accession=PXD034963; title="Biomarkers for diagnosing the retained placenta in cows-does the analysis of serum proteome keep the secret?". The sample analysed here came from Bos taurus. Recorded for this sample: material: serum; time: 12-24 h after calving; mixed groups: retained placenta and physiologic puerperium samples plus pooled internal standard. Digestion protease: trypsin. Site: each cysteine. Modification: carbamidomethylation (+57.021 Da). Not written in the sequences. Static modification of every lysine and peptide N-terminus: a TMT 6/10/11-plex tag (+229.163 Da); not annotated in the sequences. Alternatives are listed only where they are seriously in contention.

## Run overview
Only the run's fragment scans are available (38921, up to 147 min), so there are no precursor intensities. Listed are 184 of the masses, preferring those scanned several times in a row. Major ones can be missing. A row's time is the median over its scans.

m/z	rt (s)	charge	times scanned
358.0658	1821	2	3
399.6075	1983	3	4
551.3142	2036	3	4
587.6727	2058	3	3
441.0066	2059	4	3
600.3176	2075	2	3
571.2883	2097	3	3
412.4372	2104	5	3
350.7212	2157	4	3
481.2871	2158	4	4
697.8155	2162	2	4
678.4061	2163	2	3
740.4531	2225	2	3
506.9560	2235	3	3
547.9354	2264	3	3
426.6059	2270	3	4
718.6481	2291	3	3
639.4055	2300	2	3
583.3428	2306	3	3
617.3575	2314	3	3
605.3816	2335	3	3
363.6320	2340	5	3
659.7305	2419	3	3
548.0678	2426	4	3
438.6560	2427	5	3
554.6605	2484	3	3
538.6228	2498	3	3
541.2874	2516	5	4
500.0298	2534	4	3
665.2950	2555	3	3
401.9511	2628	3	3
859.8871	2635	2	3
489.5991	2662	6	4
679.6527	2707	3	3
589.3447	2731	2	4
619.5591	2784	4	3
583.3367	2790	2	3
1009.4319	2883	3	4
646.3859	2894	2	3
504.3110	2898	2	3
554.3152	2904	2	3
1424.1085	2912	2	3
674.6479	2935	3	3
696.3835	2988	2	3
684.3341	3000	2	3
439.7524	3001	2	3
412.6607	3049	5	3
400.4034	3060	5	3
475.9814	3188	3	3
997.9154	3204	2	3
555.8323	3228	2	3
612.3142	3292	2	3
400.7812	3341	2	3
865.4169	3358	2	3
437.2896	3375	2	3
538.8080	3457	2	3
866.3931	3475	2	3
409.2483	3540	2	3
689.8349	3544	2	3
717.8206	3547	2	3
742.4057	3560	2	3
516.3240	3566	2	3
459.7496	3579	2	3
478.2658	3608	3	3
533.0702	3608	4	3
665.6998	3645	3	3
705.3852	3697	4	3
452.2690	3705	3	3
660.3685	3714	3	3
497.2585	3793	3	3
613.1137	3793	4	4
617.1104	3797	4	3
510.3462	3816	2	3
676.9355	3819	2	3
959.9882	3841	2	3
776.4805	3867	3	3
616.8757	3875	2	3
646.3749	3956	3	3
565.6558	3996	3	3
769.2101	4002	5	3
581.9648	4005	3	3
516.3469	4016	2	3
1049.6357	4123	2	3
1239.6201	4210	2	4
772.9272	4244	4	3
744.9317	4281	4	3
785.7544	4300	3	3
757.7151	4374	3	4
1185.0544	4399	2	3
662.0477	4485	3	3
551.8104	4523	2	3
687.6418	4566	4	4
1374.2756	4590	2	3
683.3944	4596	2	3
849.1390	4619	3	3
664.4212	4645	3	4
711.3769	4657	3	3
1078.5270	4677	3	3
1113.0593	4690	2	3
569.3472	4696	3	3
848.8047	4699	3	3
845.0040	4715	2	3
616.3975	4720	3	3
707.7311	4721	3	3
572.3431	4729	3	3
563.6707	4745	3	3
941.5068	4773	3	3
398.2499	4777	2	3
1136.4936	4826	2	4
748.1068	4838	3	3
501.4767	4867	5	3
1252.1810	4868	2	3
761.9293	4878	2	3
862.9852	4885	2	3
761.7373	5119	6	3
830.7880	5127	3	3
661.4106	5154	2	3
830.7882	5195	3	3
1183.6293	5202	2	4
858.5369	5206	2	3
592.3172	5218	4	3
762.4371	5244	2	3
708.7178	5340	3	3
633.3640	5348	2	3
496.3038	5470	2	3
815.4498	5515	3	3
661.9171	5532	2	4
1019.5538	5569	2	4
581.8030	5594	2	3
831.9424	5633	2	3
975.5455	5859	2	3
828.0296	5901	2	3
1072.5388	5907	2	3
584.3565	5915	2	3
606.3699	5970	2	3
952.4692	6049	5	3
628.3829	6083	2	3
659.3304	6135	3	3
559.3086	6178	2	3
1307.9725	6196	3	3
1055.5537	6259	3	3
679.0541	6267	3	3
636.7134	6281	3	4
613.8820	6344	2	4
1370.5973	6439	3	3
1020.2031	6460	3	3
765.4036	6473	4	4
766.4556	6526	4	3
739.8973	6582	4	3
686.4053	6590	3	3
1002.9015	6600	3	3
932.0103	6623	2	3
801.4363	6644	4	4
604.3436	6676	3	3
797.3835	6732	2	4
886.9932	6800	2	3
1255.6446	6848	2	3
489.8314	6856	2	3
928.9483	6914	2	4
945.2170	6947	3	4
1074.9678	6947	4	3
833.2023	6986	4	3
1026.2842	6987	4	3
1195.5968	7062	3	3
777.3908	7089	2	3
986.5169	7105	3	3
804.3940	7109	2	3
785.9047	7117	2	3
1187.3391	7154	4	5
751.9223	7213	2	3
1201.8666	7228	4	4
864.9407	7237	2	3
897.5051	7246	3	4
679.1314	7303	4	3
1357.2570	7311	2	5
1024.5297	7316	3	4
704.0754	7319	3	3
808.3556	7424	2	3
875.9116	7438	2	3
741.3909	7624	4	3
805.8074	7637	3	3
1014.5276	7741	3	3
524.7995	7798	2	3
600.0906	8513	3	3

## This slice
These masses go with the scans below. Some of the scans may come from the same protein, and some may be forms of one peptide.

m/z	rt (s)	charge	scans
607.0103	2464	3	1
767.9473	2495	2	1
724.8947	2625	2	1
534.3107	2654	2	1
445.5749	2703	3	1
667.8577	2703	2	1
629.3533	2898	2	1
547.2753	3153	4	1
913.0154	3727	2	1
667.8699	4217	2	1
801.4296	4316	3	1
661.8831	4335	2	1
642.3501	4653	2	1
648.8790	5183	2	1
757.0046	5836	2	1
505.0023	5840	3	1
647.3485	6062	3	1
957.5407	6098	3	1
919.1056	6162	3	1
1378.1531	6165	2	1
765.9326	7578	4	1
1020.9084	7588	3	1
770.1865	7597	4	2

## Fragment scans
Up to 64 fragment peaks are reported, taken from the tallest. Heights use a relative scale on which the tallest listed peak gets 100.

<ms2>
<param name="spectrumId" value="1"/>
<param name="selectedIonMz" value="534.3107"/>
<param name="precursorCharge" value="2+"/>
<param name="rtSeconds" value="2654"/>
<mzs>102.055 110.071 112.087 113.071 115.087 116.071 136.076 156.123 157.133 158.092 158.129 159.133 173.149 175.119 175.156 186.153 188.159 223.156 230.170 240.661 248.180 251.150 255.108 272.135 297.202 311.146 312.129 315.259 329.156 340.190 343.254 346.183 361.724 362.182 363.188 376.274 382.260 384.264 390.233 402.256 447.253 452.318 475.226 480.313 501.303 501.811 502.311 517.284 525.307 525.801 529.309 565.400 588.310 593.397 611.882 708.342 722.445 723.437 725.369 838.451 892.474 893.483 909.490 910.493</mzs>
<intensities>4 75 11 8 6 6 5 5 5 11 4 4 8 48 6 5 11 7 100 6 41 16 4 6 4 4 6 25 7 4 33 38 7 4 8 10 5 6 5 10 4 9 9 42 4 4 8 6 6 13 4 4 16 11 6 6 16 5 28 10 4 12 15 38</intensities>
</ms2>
Fragment ions:
- y1 +R, 175.12
- y3 +GN, 346.18
- y4 +E, 475.23
- y5 +L, 588.31
- y6 +H, 725.37
- y6^2, 363.19
- b1 +L, 343.25
- b2 +H, 480.31
- b3 +L, 593.40
- b4 +E, 722.45
- b4^2, 361.72
- b5^2 +G, 390.23
- b6^2 +N, 447.25
- y1-17, 158.09
- y2-17, 272.14
- y3-17, 329.16
- y6-17, 708.34
- a1, 315.26
- a2, 452.32
- a3, 565.40
- precursor-18^2, 525.31
- precursor-17^2, 525.80
- internal HL-28, 223.16
- internal HL, 251.15
- imm E, 102.06
- imm H, 110.07
- imm R-17, 112.09
- cleaved tag, 230.17
Best hit: LHLEGNR
Estimated confidence: very strong
Source protein: Leucine rich alpha-2-glycoprotein 1 (LRG1, A0AAA9TBW3)

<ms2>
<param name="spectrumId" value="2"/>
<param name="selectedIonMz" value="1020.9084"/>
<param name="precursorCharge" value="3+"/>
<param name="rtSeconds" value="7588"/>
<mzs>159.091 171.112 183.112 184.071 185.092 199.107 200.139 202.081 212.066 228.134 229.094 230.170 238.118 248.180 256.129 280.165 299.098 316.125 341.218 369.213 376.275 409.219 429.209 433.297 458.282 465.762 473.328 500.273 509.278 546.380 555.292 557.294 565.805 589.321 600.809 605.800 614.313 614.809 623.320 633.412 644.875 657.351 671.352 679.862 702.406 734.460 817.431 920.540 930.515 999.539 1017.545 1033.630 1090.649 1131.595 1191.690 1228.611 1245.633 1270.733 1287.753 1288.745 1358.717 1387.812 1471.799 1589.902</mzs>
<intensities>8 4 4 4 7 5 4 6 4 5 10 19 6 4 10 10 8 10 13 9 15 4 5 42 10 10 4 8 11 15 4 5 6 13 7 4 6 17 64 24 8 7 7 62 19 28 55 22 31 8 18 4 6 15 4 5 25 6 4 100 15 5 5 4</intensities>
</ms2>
Fragment ions:
- y1 +K, 376.28
- y2 +G, 433.30
- y3 +L, 546.38
- y4 +S, 633.41
- y5 +T, 734.46
- y6 +W, 920.54
- y7 +L, 1033.63
- y8 +G, 1090.65
- y9 +T, 1191.69
- y10 +P, 1288.75
- y10^2, 644.88
- y11 +V, 1387.81
- y13 +TT, 1589.90
- b2 +LD, 458.28
- b3 +M, 589.32
- b4 +L, 702.41
- b5 +D, 817.43
- b6 +L, 930.52
- b7 +S, 1017.55
- b8 +N, 1131.60
- b9 +N, 1245.63
- b10 +L, 1358.72
- b11 +L, 1471.80
- y10-18, 1270.73
- b7-18, 999.54
- b9-17, 1228.61
- internal GL, 171.11
- internal SN-18, 184.07
- internal PT, 199.11
- internal NL-28, 200.14
- internal SN, 202.08
- internal NL, 228.13
- internal NN, 229.09
- internal PTG-18, 238.12
- internal PTG, 256.13
- internal SNN, 316.13
- internal NLL, 341.22
- internal PTGL, 369.21
- internal LSNN, 429.21
- internal PTGLW, 555.29
- imm W, 159.09
- cleaved tag, 230.17
Best hit: LDMLDLSNNLLTTVPTGLWTSLGK
Estimated confidence: very strong
Source protein: Leucine rich alpha-2-glycoprotein 1 (LRG1, A0AAA9TBW3)

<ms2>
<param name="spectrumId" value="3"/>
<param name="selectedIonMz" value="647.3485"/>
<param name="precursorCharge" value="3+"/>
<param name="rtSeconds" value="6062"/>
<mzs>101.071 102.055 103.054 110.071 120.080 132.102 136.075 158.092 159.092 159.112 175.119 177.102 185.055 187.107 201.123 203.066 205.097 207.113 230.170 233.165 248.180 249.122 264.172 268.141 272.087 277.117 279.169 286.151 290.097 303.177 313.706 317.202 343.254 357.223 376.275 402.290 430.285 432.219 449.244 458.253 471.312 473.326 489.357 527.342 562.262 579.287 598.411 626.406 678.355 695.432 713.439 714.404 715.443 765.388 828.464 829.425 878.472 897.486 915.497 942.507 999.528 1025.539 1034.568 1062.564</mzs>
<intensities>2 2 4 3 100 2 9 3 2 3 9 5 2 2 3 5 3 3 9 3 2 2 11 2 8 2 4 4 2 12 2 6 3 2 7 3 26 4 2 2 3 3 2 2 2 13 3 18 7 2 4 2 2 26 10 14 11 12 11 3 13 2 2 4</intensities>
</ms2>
Fragment ions:
- y1 +R, 175.12
- y2 +Q, 303.18
- y3 +E, 432.22
- y4 +F, 579.29
- y5 +V, 678.36
- y6 +S, 765.39
- y7 +L, 878.47
- y8 +F, 1025.54
- b1 +S, 317.20
- b2 +L, 430.29
- b3 +P, 527.34
- b4 +V, 626.41
- b5 +S, 713.44
- b6 +D, 828.46
- b7 +S, 915.50
- b8 +F, 1062.56
- y1-17, 158.09
- y2-17, 286.15
- y4-17, 562.26
- b5-18, 695.43
- b7-18, 897.49
- a2, 402.29
- a4, 598.41
- a8, 1034.57
- internal VS-28, 159.11
- internal SD-18, 185.06
- internal VS, 187.11
- internal LS, 201.12
- internal SD, 203.07
- internal FE-28, 249.12
- internal SDS-18, 272.09
- internal FE, 277.12
- internal SDS, 290.10
- imm Q, 101.07
- imm E, 102.06
- imm F, 120.08
- cleaved tag, 230.17
Best hit: SLPVSDSFLSVFEQR
Estimated confidence: very strong
Source protein: Complement component C8 gamma chain (C8G, A0A3Q1MRQ2)

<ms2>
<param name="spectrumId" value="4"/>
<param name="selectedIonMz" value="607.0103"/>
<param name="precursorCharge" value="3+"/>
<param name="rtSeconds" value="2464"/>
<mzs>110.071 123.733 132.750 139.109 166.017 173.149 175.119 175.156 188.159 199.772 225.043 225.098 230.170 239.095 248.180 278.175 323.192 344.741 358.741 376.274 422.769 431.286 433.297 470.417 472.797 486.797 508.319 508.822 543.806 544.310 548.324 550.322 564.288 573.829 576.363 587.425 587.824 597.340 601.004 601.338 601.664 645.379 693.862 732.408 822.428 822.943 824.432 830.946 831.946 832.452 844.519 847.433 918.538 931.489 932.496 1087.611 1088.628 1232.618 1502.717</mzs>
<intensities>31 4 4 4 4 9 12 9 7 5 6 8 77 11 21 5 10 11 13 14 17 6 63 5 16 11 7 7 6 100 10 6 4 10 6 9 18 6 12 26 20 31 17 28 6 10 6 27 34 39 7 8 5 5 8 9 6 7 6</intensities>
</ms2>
Fragment ions:
- y1 +K, 376.27
- y2 +G, 433.30
- y3 +D, 548.32
- y4 +P, 645.38
- y4^2, 323.19
- y5 +S, 732.41
- y6 +D, 847.43
- b1 +K, 587.43
- b2^2 +E, 358.74
- b3 +Q, 844.52
- b3^2, 422.77
- b4^2 +Q, 486.80
- b5 +D, 1087.61
- b5^2, 544.31
- b6^2 +S, 587.82
- b8^2 +PD, 693.86
- precursor-18^3, 601.00
- precursor-17^3, 601.34
- cleaved tag, 230.17
Best hit: KEQQDSPDGK
Estimated confidence: very strong
Source protein: Alpha-2-antiplasmin (SERPINF2, P28800)

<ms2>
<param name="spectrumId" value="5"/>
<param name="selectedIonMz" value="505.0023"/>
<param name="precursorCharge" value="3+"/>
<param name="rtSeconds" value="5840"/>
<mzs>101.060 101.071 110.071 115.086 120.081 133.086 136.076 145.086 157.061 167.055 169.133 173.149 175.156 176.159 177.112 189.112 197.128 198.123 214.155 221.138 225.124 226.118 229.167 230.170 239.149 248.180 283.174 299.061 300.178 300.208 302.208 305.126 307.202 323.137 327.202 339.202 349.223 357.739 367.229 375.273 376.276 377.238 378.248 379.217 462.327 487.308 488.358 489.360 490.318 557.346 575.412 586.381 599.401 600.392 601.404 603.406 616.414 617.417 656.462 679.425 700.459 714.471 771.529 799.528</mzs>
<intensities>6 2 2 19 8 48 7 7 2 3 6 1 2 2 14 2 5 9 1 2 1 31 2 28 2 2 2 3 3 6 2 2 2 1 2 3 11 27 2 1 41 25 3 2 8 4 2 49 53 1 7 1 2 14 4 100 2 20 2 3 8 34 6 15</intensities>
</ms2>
Fragment ions:
- y1 +K, 376.28
- y2 +L, 489.36
- y3 +Q, 617.42
- y4 +P, 714.47
- y4^2, 357.74
- b1 +F, 377.24
- b2 +L, 490.32
- b3 +L, 603.41
- b4 +P, 700.46
- b5 +V, 799.53
- y3-17, 600.39
- y4-17^2, 349.22
- a2, 462.33
- a3, 575.41
- a5, 771.53
- internal PV-28, 169.13
- internal PV, 197.13
- internal PQ-28, 198.12
- internal PQ, 226.12
- internal PQL, 339.20
- imm Q, 101.07
- imm F, 120.08
- cleaved tag, 230.17
Best hit: FLLPVPQLK
Estimated confidence: very strong
Source protein: Leucine rich alpha-2-glycoprotein 1 (LRG1, A0AAA9TBW3)

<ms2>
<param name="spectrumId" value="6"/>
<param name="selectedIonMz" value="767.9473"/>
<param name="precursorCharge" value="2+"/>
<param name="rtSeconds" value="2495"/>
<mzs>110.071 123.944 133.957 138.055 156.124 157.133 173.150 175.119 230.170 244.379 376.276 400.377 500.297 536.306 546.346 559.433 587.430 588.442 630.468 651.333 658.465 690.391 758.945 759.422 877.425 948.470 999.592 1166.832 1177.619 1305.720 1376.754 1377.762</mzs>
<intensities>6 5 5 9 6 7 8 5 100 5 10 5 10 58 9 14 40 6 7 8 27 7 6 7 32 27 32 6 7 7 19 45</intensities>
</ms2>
Fragment ions:
- y1 +K, 376.28
- y2 +C, 536.31
- y3 +D, 651.33
- y5 +PE, 877.43
- y6 +A, 948.47
- b1 +K, 587.43
- b2 +A, 658.47
- b5 +PED, 999.59
- b5^2, 500.30
- a1, 559.43
- a2, 630.47
- precursor-18^2, 758.95
- cleaved tag, 230.17
Best hit: KAPEDCK
Estimated confidence: very strong
Source protein: Alpha-2-antiplasmin (SERPINF2, P28800)

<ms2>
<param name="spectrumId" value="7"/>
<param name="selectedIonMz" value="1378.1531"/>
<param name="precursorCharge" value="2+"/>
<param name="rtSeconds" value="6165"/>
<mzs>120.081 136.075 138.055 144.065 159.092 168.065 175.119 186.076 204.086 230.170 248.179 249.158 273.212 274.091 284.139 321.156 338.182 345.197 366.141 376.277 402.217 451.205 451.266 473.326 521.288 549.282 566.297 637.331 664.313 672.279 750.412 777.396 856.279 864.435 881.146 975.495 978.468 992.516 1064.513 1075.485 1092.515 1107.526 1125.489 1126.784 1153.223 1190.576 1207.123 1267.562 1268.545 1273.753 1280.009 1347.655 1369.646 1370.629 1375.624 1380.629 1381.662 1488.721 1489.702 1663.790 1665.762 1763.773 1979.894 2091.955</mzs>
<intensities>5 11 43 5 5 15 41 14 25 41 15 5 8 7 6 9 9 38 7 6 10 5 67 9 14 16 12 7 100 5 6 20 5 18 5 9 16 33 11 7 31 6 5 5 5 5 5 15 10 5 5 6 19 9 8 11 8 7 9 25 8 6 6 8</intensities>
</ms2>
Fragment ions:
- y1 +R, 175.12
- y2 +Y, 338.18
- y3 +L, 451.27
- y4 +D, 566.30
- y5 +A, 637.33
- y6 +L, 750.41
- y8 +QN, 992.52
- y9 +D, 1107.53
- y10 +C, 1267.56
- y13 +PWI, 1663.79
- y17, 2091.96
- b1 +D, 345.20
- b2 +G, 402.22
- b3 +F, 549.28
- b4 +D, 664.31
- b5 +I, 777.40
- b6 +S, 864.44
- b7 +N, 978.47
- b8 +N, 1092.52
- b10 +PW, 1375.62
- b11 +I, 1488.72
- b13 +CD, 1763.77
- y2-17, 321.16
- y8-17, 975.50
- b8-17, 1075.49
- a3, 521.29
- a8, 1064.51
- a10, 1347.66
- precursor-17^2, 1369.65
- internal PW, 284.14
- internal PWICD, 672.28
- imm F, 120.08
- imm Y, 136.08
- imm W, 159.09
- cleaved tag, 230.17
Best hit: DGFDISNNPWICDQNLADLYR
Estimated confidence: very strong
Source protein: Leucine rich alpha-2-glycoprotein 1 (LRG1, A0AAA9TBW3)

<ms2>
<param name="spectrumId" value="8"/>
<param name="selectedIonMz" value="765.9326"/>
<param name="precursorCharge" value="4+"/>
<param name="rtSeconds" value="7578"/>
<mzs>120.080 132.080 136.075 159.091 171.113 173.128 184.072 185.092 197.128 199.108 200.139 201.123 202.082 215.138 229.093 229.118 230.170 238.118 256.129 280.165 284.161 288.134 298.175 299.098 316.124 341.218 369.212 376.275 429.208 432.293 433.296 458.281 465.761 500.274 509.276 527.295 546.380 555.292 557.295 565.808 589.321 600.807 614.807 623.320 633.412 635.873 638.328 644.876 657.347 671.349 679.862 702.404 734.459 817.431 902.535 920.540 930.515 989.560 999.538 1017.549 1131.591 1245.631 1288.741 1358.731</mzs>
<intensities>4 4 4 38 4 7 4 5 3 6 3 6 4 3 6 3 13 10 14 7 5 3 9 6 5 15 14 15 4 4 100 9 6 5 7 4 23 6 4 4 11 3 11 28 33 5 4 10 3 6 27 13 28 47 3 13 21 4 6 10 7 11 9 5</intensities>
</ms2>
The same neutral mass as scan 2, at another charge and at about the same time. Shared peaks include that scan's y1, y2, y3, y4, y5, y6, y10 and y10^2.
Fragment ions:
- y1 +K, 376.28
- y2 +G, 433.30
- y3 +L, 546.38
- y4 +S, 633.41
- y5 +T, 734.46
- y6 +W, 920.54
- y10, 1288.74
- y10^2, 644.88
- b2 +LD, 458.28
- b3 +M, 589.32
- b4 +L, 702.40
- b5 +D, 817.43
- b6 +L, 930.52
- b7 +S, 1017.55
- b8 +N, 1131.59
- b9 +N, 1245.63
- y6-18, 902.54
- y10-18^2, 635.87
- b7-18, 999.54
- internal GL, 171.11
- internal LS-28, 173.13
- internal SN-18, 184.07
- internal VP, 197.13
- internal PT, 199.11
- internal LS, 201.12
- internal SN, 202.08
- internal LT, 215.14
- internal NN, 229.09
- internal LD, 229.12
- internal PTG-18, 238.12
- internal PTG, 256.13
- internal TVP-18, 280.17
- internal WT, 288.13
- internal TVP, 298.18
- internal SNN, 316.12
- internal NLL, 341.22
- internal PTGL, 369.21
- internal LSNN, 429.21
- internal PTGLW, 555.29
- imm W, 159.09
- cleaved tag, 230.17
Best hit: LDMLDLSNNLLTTVPTGLWTSLGK
Estimated confidence: very strong
Source protein: Leucine rich alpha-2-glycoprotein 1 (LRG1, A0AAA9TBW3)

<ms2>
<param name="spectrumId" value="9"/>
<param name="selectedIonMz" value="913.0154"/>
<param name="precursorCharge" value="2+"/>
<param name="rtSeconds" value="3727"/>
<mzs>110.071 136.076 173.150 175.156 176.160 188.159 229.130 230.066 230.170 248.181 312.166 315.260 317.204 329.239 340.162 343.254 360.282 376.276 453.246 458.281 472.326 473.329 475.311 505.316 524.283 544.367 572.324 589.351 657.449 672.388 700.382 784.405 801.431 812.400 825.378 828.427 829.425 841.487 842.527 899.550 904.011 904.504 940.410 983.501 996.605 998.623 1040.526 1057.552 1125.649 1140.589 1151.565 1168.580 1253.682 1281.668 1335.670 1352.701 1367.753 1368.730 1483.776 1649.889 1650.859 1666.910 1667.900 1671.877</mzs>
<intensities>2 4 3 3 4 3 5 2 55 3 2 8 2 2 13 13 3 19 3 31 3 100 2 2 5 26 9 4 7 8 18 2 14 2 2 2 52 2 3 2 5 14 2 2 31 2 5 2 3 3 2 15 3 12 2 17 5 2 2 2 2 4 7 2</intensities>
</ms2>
Fragment ions:
- y1 +K, 376.28
- y2 +P, 473.33
- y3 +A, 544.37
- y4 +I, 657.45
- y6 +GQ, 842.53
- y7 +G, 899.55
- y8 +P, 996.61
- y9 +E, 1125.65
- y11 +NQ, 1367.75
- b1 +L, 343.25
- b2 +D, 458.28
- b3 +N, 572.32
- b4 +Q, 700.38
- b5 +E, 829.43
- b7 +PG, 983.50
- b8 +G, 1040.53
- b9 +Q, 1168.58
- b10 +I, 1281.67
- b11 +A, 1352.70
- b5-17, 812.40
- b11-17, 1335.67
- a1, 315.26
- a4, 672.39
- a5, 801.43
- a9, 1140.59
- precursor-18^2, 904.01
- precursor-17^2, 904.50
- internal PGGQ, 340.16
- internal PGGQI, 453.25
- internal PGGQIA, 524.28
- cleaved tag, 230.17
Best hit: LDNQEPGGQIAPK
Estimated confidence: very strong
Source protein: Alpha-2-antiplasmin (SERPINF2, P28800)

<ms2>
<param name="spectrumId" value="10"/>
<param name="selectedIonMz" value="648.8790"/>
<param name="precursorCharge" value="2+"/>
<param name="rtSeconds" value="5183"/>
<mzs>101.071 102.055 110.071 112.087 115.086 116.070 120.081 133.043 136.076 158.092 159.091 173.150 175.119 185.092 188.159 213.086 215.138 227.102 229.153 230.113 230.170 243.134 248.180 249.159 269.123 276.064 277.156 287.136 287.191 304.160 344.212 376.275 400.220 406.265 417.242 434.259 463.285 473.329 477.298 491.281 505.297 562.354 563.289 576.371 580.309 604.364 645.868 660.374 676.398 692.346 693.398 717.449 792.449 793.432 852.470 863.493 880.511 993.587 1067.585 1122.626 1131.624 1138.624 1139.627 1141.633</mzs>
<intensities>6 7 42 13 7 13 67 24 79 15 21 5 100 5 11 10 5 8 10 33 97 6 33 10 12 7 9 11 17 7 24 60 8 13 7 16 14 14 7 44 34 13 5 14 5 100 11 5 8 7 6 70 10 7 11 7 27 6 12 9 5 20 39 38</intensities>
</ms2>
Fragment ions:
- y1 +R, 175.12
- y2 +E, 304.16
- y3 +L, 417.24
- y4 +Y, 580.31
- y5 +L, 693.40
- y6 +V, 792.45
- y7 +A, 863.49
- b1 +G, 287.19
- b2 +F, 434.26
- b3 +A, 505.30
- b4 +V, 604.36
- b5 +L, 717.45
- b6 +Y, 880.51
- b7 +L, 993.59
- b8 +E, 1122.63
- y1-17, 158.09
- y2-17, 287.14
- y3-17, 400.22
- y4-17, 563.29
- a2, 406.27
- a3, 477.30
- a4, 576.37
- internal LE-28, 215.14
- internal LE, 243.13
- internal LY-28, 249.16
- internal LY, 277.16
- imm E, 102.06
- imm R-17, 112.09
- imm F, 120.08
- imm Y, 136.08
- cleaved tag, 230.17
Best hit: GFAVLYLER
Estimated confidence: very strong
Source protein: Complement component C8 gamma chain (C8G, A0A3Q1MRQ2)

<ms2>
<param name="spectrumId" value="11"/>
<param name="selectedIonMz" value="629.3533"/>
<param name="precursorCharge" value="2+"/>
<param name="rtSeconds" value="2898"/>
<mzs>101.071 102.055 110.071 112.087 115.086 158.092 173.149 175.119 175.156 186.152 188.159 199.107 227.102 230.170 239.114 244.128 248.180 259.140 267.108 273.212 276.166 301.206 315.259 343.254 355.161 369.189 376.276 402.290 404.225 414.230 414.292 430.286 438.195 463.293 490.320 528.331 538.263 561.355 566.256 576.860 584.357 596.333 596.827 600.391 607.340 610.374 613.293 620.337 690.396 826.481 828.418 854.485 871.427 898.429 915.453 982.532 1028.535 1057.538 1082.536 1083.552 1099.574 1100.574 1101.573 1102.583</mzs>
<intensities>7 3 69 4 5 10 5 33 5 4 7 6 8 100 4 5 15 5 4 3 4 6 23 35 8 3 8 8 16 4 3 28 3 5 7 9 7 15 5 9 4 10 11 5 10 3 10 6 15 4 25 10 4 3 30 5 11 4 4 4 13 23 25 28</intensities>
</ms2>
Fragment ions:
- y1 +R, 175.12
- y2 +T, 276.17
- y3 +Q, 404.23
- y7, 828.42
- y8 +S, 915.45
- b1 +L, 343.25
- b2 +S, 430.29
- b6, 854.49
- b7 +Q, 982.53
- y1-17, 158.09
- y2-17, 259.14
- y5-17, 613.29
- y8-17, 898.43
- b4-18, 610.37
- a1, 315.26
- a2, 402.29
- a6, 826.48
- internal PEQ, 355.16
- imm Q, 101.07
- imm E, 102.06
- imm R-17, 112.09
- cleaved tag, 230.17
Best hit: LSPTPEQTR
Estimated confidence: very strong
Source protein: Alpha-2-antiplasmin (SERPINF2, P28800)

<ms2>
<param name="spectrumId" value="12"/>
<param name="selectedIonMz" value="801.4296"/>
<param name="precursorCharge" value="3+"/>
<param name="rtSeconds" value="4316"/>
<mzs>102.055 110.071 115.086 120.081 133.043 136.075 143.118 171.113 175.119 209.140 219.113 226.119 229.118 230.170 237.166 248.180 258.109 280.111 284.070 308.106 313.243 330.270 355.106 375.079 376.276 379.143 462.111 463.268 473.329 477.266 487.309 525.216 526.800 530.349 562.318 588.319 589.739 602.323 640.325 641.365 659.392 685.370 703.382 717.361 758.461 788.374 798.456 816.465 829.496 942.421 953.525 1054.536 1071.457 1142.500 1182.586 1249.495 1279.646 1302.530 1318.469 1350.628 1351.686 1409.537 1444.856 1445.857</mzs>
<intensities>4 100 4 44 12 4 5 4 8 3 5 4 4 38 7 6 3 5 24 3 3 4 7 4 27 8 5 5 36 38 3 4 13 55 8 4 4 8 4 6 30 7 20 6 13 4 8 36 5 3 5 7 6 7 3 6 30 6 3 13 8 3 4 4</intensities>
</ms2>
Fragment ions:
- y1 +R, 175.12
- y10, 1054.54
- y11 +Q, 1182.59
- y12 +P, 1279.65
- y12^2, 640.33
- b5, 703.38
- b6 +L, 816.47
- b7 +H, 953.53
- b7^2, 477.27
- b8^2 +V, 526.80
- b9^2 +A, 562.32
- b5-18, 685.37
- b6-18, 798.46
- internal VA-28, 143.12
- internal VA, 171.11
- internal PQ, 226.12
- imm E, 102.06
- imm H, 110.07
- imm F, 120.08
- cleaved tag, 230.17
Best hit: AEATTLHVAPQGSAMVVSTFR
Estimated confidence: strong
Source protein: Complement component C8 gamma chain (C8G, A0A3Q1MRQ2)

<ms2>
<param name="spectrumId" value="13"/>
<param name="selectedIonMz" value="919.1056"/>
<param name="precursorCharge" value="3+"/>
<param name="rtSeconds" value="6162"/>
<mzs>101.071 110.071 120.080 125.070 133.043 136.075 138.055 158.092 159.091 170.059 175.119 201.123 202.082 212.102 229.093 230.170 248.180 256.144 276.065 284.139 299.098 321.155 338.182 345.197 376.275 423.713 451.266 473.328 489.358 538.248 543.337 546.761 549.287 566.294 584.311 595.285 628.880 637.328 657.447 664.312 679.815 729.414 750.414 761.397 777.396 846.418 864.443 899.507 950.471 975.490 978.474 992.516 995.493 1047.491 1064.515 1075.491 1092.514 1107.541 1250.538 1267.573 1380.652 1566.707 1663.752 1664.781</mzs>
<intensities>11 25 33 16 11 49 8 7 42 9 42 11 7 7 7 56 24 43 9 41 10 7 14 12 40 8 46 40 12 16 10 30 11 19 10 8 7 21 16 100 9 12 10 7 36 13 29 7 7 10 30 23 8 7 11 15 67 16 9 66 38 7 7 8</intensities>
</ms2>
The same neutral mass as scan 7, at another charge and at about the same time. Shared peaks include scan 7's y2, y3, y4, y5, y6, y8, y9 and y10.
Fragment ions:
- y1 +R, 175.12
- y2 +Y, 338.18
- y3 +L, 451.27
- y4 +D, 566.29
- y5 +A, 637.33
- y6 +L, 750.41
- y8 +QN, 992.52
- y9 +D, 1107.54
- y10 +C, 1267.57
- y11 +I, 1380.65
- b1 +D, 345.20
- b3 +GF, 549.29
- b4 +D, 664.31
- b5 +I, 777.40
- b7 +SN, 978.47
- b8 +N, 1092.51
- y1-17, 158.09
- y2-17, 321.16
- y8-17, 975.49
- y10-17, 1250.54
- b6-18, 846.42
- b8-17, 1075.49
- a7, 950.47
- a8, 1064.52
- internal IS, 201.12
- internal SN, 202.08
- internal NP, 212.10
- internal NN, 229.09
- internal PW-28, 256.14
- internal CD, 276.07
- internal PW, 284.14
- imm Q, 101.07
- imm F, 120.08
- imm C(cam), 133.04
- imm Y, 136.08
- imm W, 159.09
- cleaved tag, 230.17
Best hit: DGFDISNNPWICDQNLADLYR
Estimated confidence: very strong
Source protein: Leucine rich alpha-2-glycoprotein 1 (LRG1, A0AAA9TBW3)

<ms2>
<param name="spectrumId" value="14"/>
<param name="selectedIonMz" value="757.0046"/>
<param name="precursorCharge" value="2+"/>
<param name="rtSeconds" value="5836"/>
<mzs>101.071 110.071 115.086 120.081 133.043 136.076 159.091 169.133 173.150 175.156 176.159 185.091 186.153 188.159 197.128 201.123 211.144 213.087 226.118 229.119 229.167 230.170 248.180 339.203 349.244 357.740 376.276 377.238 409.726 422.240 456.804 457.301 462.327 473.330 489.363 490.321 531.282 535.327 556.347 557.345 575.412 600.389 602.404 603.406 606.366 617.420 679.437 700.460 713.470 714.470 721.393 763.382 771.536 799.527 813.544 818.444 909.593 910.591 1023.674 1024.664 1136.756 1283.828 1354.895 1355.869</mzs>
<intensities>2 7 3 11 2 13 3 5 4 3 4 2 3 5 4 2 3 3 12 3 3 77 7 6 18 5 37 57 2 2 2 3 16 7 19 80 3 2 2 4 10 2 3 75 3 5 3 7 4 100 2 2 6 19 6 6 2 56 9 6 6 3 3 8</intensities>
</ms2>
Same neutral mass as scan 5, in a different charge state and at about the same time. Shared peaks include scan 5's b3, b4, b5, y1, y2, y3, y4 and y4^2.
Fragment ions:
- y1 +K, 376.28
- y2 +L, 489.36
- y3 +Q, 617.42
- y4 +P, 714.47
- y4^2, 357.74
- y5 +V, 813.54
- y6 +P, 910.59
- y7 +L, 1023.67
- y8 +L, 1136.76
- b1 +F, 377.24
- b2 +L, 490.32
- b3 +L, 603.41
- b4 +P, 700.46
- b5 +V, 799.53
- y3-17, 600.39
- a1, 349.24
- a2, 462.33
- a3, 575.41
- a5, 771.54
- internal PV-28, 169.13
- internal PV, 197.13
- internal LP, 211.14
- internal PQ, 226.12
- internal PQL, 339.20
- internal PVPQ, 422.24
- internal PVPQL, 535.33
- imm Q, 101.07
- imm F, 120.08
- cleaved tag, 230.17
Best hit: FLLPVPQLK
Estimated confidence: strong
Source protein: Leucine rich alpha-2-glycoprotein 1 (LRG1, A0AAA9TBW3)

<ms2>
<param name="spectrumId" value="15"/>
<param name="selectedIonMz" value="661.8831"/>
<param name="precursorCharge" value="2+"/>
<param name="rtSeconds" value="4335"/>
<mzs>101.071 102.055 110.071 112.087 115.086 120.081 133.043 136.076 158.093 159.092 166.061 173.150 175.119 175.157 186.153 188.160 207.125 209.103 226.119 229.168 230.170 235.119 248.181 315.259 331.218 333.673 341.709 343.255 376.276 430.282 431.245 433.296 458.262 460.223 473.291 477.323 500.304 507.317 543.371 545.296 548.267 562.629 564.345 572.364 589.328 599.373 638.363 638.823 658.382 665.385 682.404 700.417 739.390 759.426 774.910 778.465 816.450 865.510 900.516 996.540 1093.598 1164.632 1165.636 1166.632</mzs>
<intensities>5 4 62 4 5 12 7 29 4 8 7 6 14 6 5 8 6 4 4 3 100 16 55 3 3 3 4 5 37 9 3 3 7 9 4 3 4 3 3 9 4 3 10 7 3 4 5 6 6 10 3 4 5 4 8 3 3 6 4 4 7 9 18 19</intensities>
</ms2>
Fragment ions:
- y1 +K, 376.28
- y2 +M, 507.32
- y3 +G, 564.35
- y4 +T, 665.39
- y5 +L, 778.47
- y6 +S, 865.51
- y7 +M, 996.54
- b2 +PM, 458.26
- b3 +S, 545.30
- b4 +L, 658.38
- b5 +T, 759.43
- b6 +G, 816.45
- cleaved tag, 230.17
Best hit: PMSLTGMK
Estimated confidence: very strong
Source protein: Alpha-2-antiplasmin (SERPINF2, P28800)

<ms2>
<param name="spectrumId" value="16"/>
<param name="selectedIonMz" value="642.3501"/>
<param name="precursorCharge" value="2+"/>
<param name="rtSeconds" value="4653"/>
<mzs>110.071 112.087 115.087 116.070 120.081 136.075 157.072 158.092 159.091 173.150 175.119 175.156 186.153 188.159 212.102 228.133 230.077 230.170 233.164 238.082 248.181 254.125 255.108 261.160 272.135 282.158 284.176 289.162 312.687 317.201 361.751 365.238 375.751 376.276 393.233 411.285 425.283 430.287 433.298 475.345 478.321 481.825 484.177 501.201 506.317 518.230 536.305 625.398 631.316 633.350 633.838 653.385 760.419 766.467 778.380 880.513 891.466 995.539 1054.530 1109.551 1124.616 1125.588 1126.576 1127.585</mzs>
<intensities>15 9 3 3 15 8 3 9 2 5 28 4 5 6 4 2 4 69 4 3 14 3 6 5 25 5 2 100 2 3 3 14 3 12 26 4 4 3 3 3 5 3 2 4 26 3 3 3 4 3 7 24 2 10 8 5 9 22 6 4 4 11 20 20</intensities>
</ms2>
Fragment ions:
- y1 +R, 175.12
- y2 +N, 289.16
- y4 +ND, 518.23
- y5 +L, 631.32
- y6 +F, 778.38
- y7 +L, 891.47
- b1 +Y, 393.23
- b2 +L, 506.32
- b3 +F, 653.39
- b4 +L, 766.47
- b5 +N, 880.51
- b6 +D, 995.54
- y1-17, 158.09
- y2-17, 272.14
- y4-17, 501.20
- a1, 365.24
- a2, 478.32
- precursor-18^2, 633.35
- precursor-17^2, 633.84
- internal LN, 228.13
- internal ND, 230.08
- internal LF-28, 233.16
- internal LF, 261.16
- imm R-17, 112.09
- imm F, 120.08
- imm Y, 136.08
- cleaved tag, 230.17
Best hit: YLFLNDNR
Estimated confidence: very strong
Source protein: Leucine rich alpha-2-glycoprotein 1 (LRG1, A0AAA9TBW3)

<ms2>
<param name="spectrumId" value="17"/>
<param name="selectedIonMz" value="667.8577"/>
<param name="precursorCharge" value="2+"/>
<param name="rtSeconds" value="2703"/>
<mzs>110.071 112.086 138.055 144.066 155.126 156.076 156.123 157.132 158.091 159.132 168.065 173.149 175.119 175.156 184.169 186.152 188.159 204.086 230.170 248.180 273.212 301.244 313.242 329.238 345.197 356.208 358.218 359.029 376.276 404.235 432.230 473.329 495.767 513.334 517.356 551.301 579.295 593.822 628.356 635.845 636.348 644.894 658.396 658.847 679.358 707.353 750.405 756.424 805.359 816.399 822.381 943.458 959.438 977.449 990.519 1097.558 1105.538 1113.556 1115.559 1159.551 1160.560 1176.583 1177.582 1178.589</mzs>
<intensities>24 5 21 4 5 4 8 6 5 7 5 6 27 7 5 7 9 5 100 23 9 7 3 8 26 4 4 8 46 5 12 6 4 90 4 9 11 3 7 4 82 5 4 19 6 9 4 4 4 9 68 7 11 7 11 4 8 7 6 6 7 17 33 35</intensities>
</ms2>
Fragment ions:
- y1 +K, 376.28
- y2 +H, 513.33
- y3 +D, 628.36
- y4 +Q, 756.42
- y6 +SF, 990.52
- y6^2, 495.77
- b1 +D, 345.20
- b2 +S, 432.23
- b3 +F, 579.30
- b4 +Q, 707.35
- b5 +D, 822.38
- b6 +H, 959.44
- b5-17, 805.36
- a2, 404.24
- a3, 551.30
- a4, 679.36
- precursor-18^2, 658.85
- imm H, 110.07
- cleaved tag, 230.17
Best hit: DSFQDHK
Estimated confidence: very strong
Source protein: Alpha-2-antiplasmin (SERPINF2, P28800)

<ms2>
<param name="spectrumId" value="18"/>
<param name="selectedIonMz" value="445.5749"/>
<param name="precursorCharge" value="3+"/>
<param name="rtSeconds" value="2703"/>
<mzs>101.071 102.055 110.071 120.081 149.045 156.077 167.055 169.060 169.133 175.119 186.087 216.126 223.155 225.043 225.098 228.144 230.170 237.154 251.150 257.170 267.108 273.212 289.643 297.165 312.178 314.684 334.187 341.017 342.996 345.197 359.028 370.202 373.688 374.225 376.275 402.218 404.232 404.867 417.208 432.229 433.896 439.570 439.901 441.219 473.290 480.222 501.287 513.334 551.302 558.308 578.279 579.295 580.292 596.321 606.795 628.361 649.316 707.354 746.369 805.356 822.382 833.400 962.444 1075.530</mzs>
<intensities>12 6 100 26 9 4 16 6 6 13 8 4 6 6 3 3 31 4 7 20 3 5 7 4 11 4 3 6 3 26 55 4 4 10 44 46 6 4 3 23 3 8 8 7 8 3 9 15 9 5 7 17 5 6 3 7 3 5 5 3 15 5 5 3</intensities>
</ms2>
The same neutral mass as scan 17, in a different charge state and at about the same time. Recurring here: scan 17's b1, b2, b3, b4, b5, y1, y2 and y3.
Fragment ions:
- y1 +K, 376.28
- y2 +H, 513.33
- y2^2, 257.17
- y3 +D, 628.36
- y3^2, 314.68
- b1 +D, 345.20
- b2 +S, 432.23
- b3 +F, 579.30
- b4 +Q, 707.35
- b5 +D, 822.38
- b6^2 +H, 480.22
- y4-17^2, 370.20
- b5-17, 805.36
- a2, 404.23
- a3, 551.30
- precursor-18^3, 439.57
- precursor-17^3, 439.90
- imm Q, 101.07
- imm H, 110.07
- imm F, 120.08
- cleaved tag, 230.17
Best hit: DSFQDHK
Estimated confidence: very strong
Source protein: Alpha-2-antiplasmin (SERPINF2, P28800)
Likely co-fragmented peptide: DGVGQEPVHLESPAHEHR/5 at m/z 445.43, with y1 175.12, y2 312.18, b2 402.22, y3 441.22, b3 501.29, b4 558.31, y4 578.28, y5 649.32, y6 746.37, y7 833.40, y8 962.44, y9 1075.53

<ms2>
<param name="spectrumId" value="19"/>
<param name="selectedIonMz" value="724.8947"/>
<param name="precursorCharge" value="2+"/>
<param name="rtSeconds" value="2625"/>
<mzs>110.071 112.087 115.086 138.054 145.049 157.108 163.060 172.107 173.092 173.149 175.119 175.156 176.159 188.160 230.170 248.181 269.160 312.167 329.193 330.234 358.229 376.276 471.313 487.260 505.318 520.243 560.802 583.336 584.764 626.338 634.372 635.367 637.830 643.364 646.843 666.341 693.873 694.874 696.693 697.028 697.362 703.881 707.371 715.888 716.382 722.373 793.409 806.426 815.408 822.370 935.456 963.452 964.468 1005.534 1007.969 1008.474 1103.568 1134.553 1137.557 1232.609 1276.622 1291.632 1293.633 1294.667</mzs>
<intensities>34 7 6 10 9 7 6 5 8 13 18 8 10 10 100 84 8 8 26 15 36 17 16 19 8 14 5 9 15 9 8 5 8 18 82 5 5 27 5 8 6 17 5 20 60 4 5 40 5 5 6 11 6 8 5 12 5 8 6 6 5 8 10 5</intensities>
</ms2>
Fragment ions:
- y1 +R, 175.12
- y3 +PG, 329.19
- y6 +TGR, 643.36
- y8 +GD, 815.41
- b1 +Q, 358.23
- b2 +L, 471.31
- b3 +Y, 634.37
- b5 +GD, 806.43
- b8^2 +TGR, 560.80
- y1-18, 157.11
- y3-17, 312.17
- y6-17, 626.34
- b8-17, 1103.57
- a1, 330.23
- precursor-18^2, 715.89
- precursor-17^2, 716.38
- imm R-17, 112.09
- cleaved tag, 230.17
Best hit: QLYGDTGRPGR
Estimated confidence: very strong
Source protein: Complement component C8 gamma chain (C8G, A0A3Q1MRQ2)

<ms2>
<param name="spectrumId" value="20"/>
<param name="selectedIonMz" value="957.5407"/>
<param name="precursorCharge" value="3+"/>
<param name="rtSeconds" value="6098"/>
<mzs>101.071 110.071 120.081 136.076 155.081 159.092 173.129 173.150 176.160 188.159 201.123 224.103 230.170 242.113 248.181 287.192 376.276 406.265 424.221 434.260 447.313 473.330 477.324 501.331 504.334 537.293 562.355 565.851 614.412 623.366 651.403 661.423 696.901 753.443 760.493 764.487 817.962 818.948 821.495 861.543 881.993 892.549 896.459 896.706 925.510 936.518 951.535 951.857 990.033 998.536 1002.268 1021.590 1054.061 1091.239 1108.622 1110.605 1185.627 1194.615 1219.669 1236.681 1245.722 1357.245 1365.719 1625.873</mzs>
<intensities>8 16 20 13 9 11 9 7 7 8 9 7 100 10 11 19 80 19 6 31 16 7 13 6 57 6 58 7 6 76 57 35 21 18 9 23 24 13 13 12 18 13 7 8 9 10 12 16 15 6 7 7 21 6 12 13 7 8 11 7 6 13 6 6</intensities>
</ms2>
Fragment ions:
- y1 +K, 376.28
- y2 +A, 447.31
- y3 +G, 504.33
- y4 +F, 651.40
- y5 +L, 764.49
- y6 +Q, 892.55
- y7 +E, 1021.59
- y8 +S, 1108.62
- y9 +Q, 1236.68
- y10 +E, 1365.72
- y12 +FL, 1625.87
- b1 +G, 287.19
- b2 +F, 434.26
- b5^2 +PIK, 501.33
- b6^2 +E, 565.85
- b7 +D, 1245.72
- b7^2, 623.37
- b8^2 +F, 696.90
- b9^2 +L, 753.44
- b10^2 +E, 817.96
- b11^2 +Q, 881.99
- b12^2 +S, 925.51
- b13^2 +E, 990.03
- b14^2 +Q, 1054.06
- b15^2 +L, 1110.61
- a2, 406.27
- precursor-18^3, 951.54
- precursor-17^3, 951.86
- imm Q, 101.07
- imm F, 120.08
- cleaved tag, 230.17
Best hit: GFPIKEDFLEQSEQLFGAK
Estimated confidence: very strong
Source protein: Alpha-2-antiplasmin (SERPINF2, P28800)

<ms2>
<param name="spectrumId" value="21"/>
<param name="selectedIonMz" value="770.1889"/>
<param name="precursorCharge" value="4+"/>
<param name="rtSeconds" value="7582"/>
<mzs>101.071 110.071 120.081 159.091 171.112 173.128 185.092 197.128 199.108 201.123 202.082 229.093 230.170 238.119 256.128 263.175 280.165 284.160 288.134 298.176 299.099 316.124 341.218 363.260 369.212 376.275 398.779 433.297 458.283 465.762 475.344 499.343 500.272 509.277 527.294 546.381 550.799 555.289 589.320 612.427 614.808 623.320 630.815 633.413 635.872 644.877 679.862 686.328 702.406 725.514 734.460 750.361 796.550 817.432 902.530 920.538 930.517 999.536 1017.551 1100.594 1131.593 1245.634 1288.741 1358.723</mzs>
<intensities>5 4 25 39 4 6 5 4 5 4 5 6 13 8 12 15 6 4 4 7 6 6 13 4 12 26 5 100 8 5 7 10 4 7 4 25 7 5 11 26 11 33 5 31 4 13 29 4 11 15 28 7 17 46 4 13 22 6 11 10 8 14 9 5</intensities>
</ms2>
Fragment ions:
- y1 +K, 376.28
- y2 +G, 433.30
- y3 +L, 546.38
- y4 +S, 633.41
- y5 +T, 734.46
- y6 +W, 920.54
- b2 +LD, 458.28
- b3 +M, 589.32
- b4 +L, 702.41
- b5 +D, 817.43
- b6 +L, 930.52
- b7 +S, 1017.55
- b8 +N, 1131.59
- b9 +N, 1245.63
- b10 +L, 1358.72
- y6-18, 902.53
- b7-18, 999.54
- internal GL, 171.11
- internal LS-28, 173.13
- internal LS, 201.12
- internal SN, 202.08
- internal NN, 229.09
- internal WT, 288.13
- internal SNN, 316.12
- internal NLL, 341.22
- imm W, 159.09
- cleaved tag, 230.17
Best hit: LDMLDLSNNLLTTVP[+15.9949]TGLWTSLGK at M+1
Estimated confidence: strong
Source protein: Leucine rich alpha-2-glycoprotein 1 (LRG1, A0AAA9TBW3)

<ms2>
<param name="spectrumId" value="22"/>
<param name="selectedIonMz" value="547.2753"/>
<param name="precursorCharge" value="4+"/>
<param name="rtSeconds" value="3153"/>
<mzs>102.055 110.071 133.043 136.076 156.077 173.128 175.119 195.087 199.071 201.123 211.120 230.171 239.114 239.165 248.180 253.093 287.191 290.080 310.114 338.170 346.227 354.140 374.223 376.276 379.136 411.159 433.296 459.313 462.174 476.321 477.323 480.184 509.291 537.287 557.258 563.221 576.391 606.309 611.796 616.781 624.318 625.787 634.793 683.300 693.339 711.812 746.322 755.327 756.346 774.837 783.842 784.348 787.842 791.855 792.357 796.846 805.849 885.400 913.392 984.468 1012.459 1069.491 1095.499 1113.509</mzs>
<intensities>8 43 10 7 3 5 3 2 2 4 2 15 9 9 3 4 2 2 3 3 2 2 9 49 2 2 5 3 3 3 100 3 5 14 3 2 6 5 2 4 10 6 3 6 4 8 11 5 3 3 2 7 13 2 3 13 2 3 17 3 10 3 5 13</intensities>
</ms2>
Fragment ions:
- y1 +K, 376.28
- y2 +T, 477.32
- y2^2, 239.17
- y3 +V, 576.39
- b1 +G, 287.19
- b2 +S, 374.22
- b3 +Y, 537.29
- b4 +S, 624.32
- b5 +C, 784.35
- b6 +E, 913.39
- b7 +V, 1012.46
- b8 +T, 1113.51
- b9^2 +H, 625.79
- b10^2 +D, 683.30
- b11^2 +G, 711.81
- b12^2 +S, 755.33
- b13^2 +T, 805.85
- y2-18, 459.31
- b4-18, 606.31
- b8-18, 1095.50
- b9-18^2, 616.78
- b12-18^2, 746.32
- b13-18^2, 796.85
- a2, 346.23
- a3, 509.29
- a6, 885.40
- a7, 984.47
- internal VT-28, 173.13
- internal VT, 201.12
- internal TH-28, 211.12
- internal TH, 239.11
- internal HD, 253.09
- internal CE, 290.08
- internal HDG, 310.11
- internal THD, 354.14
- internal THDG, 411.16
- imm E, 102.06
- imm H, 110.07
- imm C(cam), 133.04
- imm Y, 136.08
- cleaved tag, 230.17
Best hit: GSYSCEVTHDGSTVTK
Estimated confidence: moderate

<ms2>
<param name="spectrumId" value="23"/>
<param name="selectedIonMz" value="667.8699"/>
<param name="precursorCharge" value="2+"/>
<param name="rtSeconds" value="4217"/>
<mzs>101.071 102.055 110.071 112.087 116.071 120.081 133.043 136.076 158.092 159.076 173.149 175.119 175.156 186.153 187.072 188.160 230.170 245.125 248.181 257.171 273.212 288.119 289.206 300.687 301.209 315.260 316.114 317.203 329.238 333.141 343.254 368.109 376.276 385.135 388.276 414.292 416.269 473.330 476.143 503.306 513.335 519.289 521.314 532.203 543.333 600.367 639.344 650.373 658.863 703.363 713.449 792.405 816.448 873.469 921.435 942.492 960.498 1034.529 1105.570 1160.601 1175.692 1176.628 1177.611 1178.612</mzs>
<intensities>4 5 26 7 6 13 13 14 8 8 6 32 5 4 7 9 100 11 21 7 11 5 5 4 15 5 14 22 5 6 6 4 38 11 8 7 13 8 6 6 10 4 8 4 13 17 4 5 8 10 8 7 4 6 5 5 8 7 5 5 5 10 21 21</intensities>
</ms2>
Fragment ions:
- y1 +R, 175.12
- y5, 519.29
- y7 +CL, 792.41
- y8 +E, 921.44
- y9 +L, 1034.53
- b1 +A, 301.21
- b2 +L, 414.29
- b3 +E, 543.33
- b4 +C, 703.36
- b5 +L, 816.45
- b6 +G, 873.47
- b7 +S, 960.50
- y1-17, 158.09
- y2-17, 245.13
- b7-18, 942.49
- a1, 273.21
- precursor-18^2, 658.86
- imm E, 102.06
- imm R-17, 112.09
- imm C(cam), 133.04
- cleaved tag, 230.17
Best hit: ALECLGSISR
Estimated confidence: moderate

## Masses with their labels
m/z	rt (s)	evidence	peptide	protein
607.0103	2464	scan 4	KEQQDSPDGK	SERPINF2
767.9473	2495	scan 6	KAPEDCK	SERPINF2
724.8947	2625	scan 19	QLYGDTGRPGR	C8G
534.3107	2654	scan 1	LHLEGNR	LRG1
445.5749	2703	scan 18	DSFQDHK	SERPINF2
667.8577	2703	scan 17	DSFQDHK	SERPINF2
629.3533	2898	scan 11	LSPTPEQTR	SERPINF2
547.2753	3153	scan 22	GSYSCEVTHDGSTVTK (uncertain)	-
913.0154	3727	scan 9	LDNQEPGGQIAPK	SERPINF2
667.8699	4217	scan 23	ALECLGSISR (uncertain)	-
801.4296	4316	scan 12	AEATTLHVAPQGSAMVVSTFR	C8G
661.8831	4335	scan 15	PMSLTGMK	SERPINF2
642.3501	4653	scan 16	YLFLNDNR	LRG1
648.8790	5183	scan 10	GFAVLYLER	C8G
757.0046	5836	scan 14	FLLPVPQLK	LRG1
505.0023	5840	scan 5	FLLPVPQLK	LRG1
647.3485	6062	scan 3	SLPVSDSFLSVFEQR	C8G
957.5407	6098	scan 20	GFPIKEDFLEQSEQLFGAK	SERPINF2
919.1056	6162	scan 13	DGFDISNNPWICDQNLADLYR	LRG1
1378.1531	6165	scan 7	DGFDISNNPWICDQNLADLYR	LRG1
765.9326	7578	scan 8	LDMLDLSNNLLTTVPTGLWTSLGK	LRG1
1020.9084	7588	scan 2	LDMLDLSNNLLTTVPTGLWTSLGK	LRG1
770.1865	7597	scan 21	LDMLDLSNNLLTTVP[+15.9949]TGLWTSLGK at M+1	LRG1

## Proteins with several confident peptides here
- Scans 1, 2, 5, 7, 8, 13, 14, 16 and 21: 5 peptides of Leucine rich alpha-2-glycoprotein 1 (LRG1, A0AAA9TBW3). These scans cover residues 123-131, 229-235, 252-259, 274-297 and 304-324 of its 359 residues.
- Scans 3, 10, 12 and 19: 4 peptides of Complement component C8 gamma chain (C8G, A0A3Q1MRQ2). These scans cover residues 220-240, 251-261, 284-292 and 304-318 of its 352 residues.
- Scans 4, 6, 9, 11, 15, 17, 18 and 20: 7 peptides of Alpha-2-antiplasmin (SERPINF2, P28800). These scans cover residues 53-81, 172-198 and 446-462 of its 492 residues.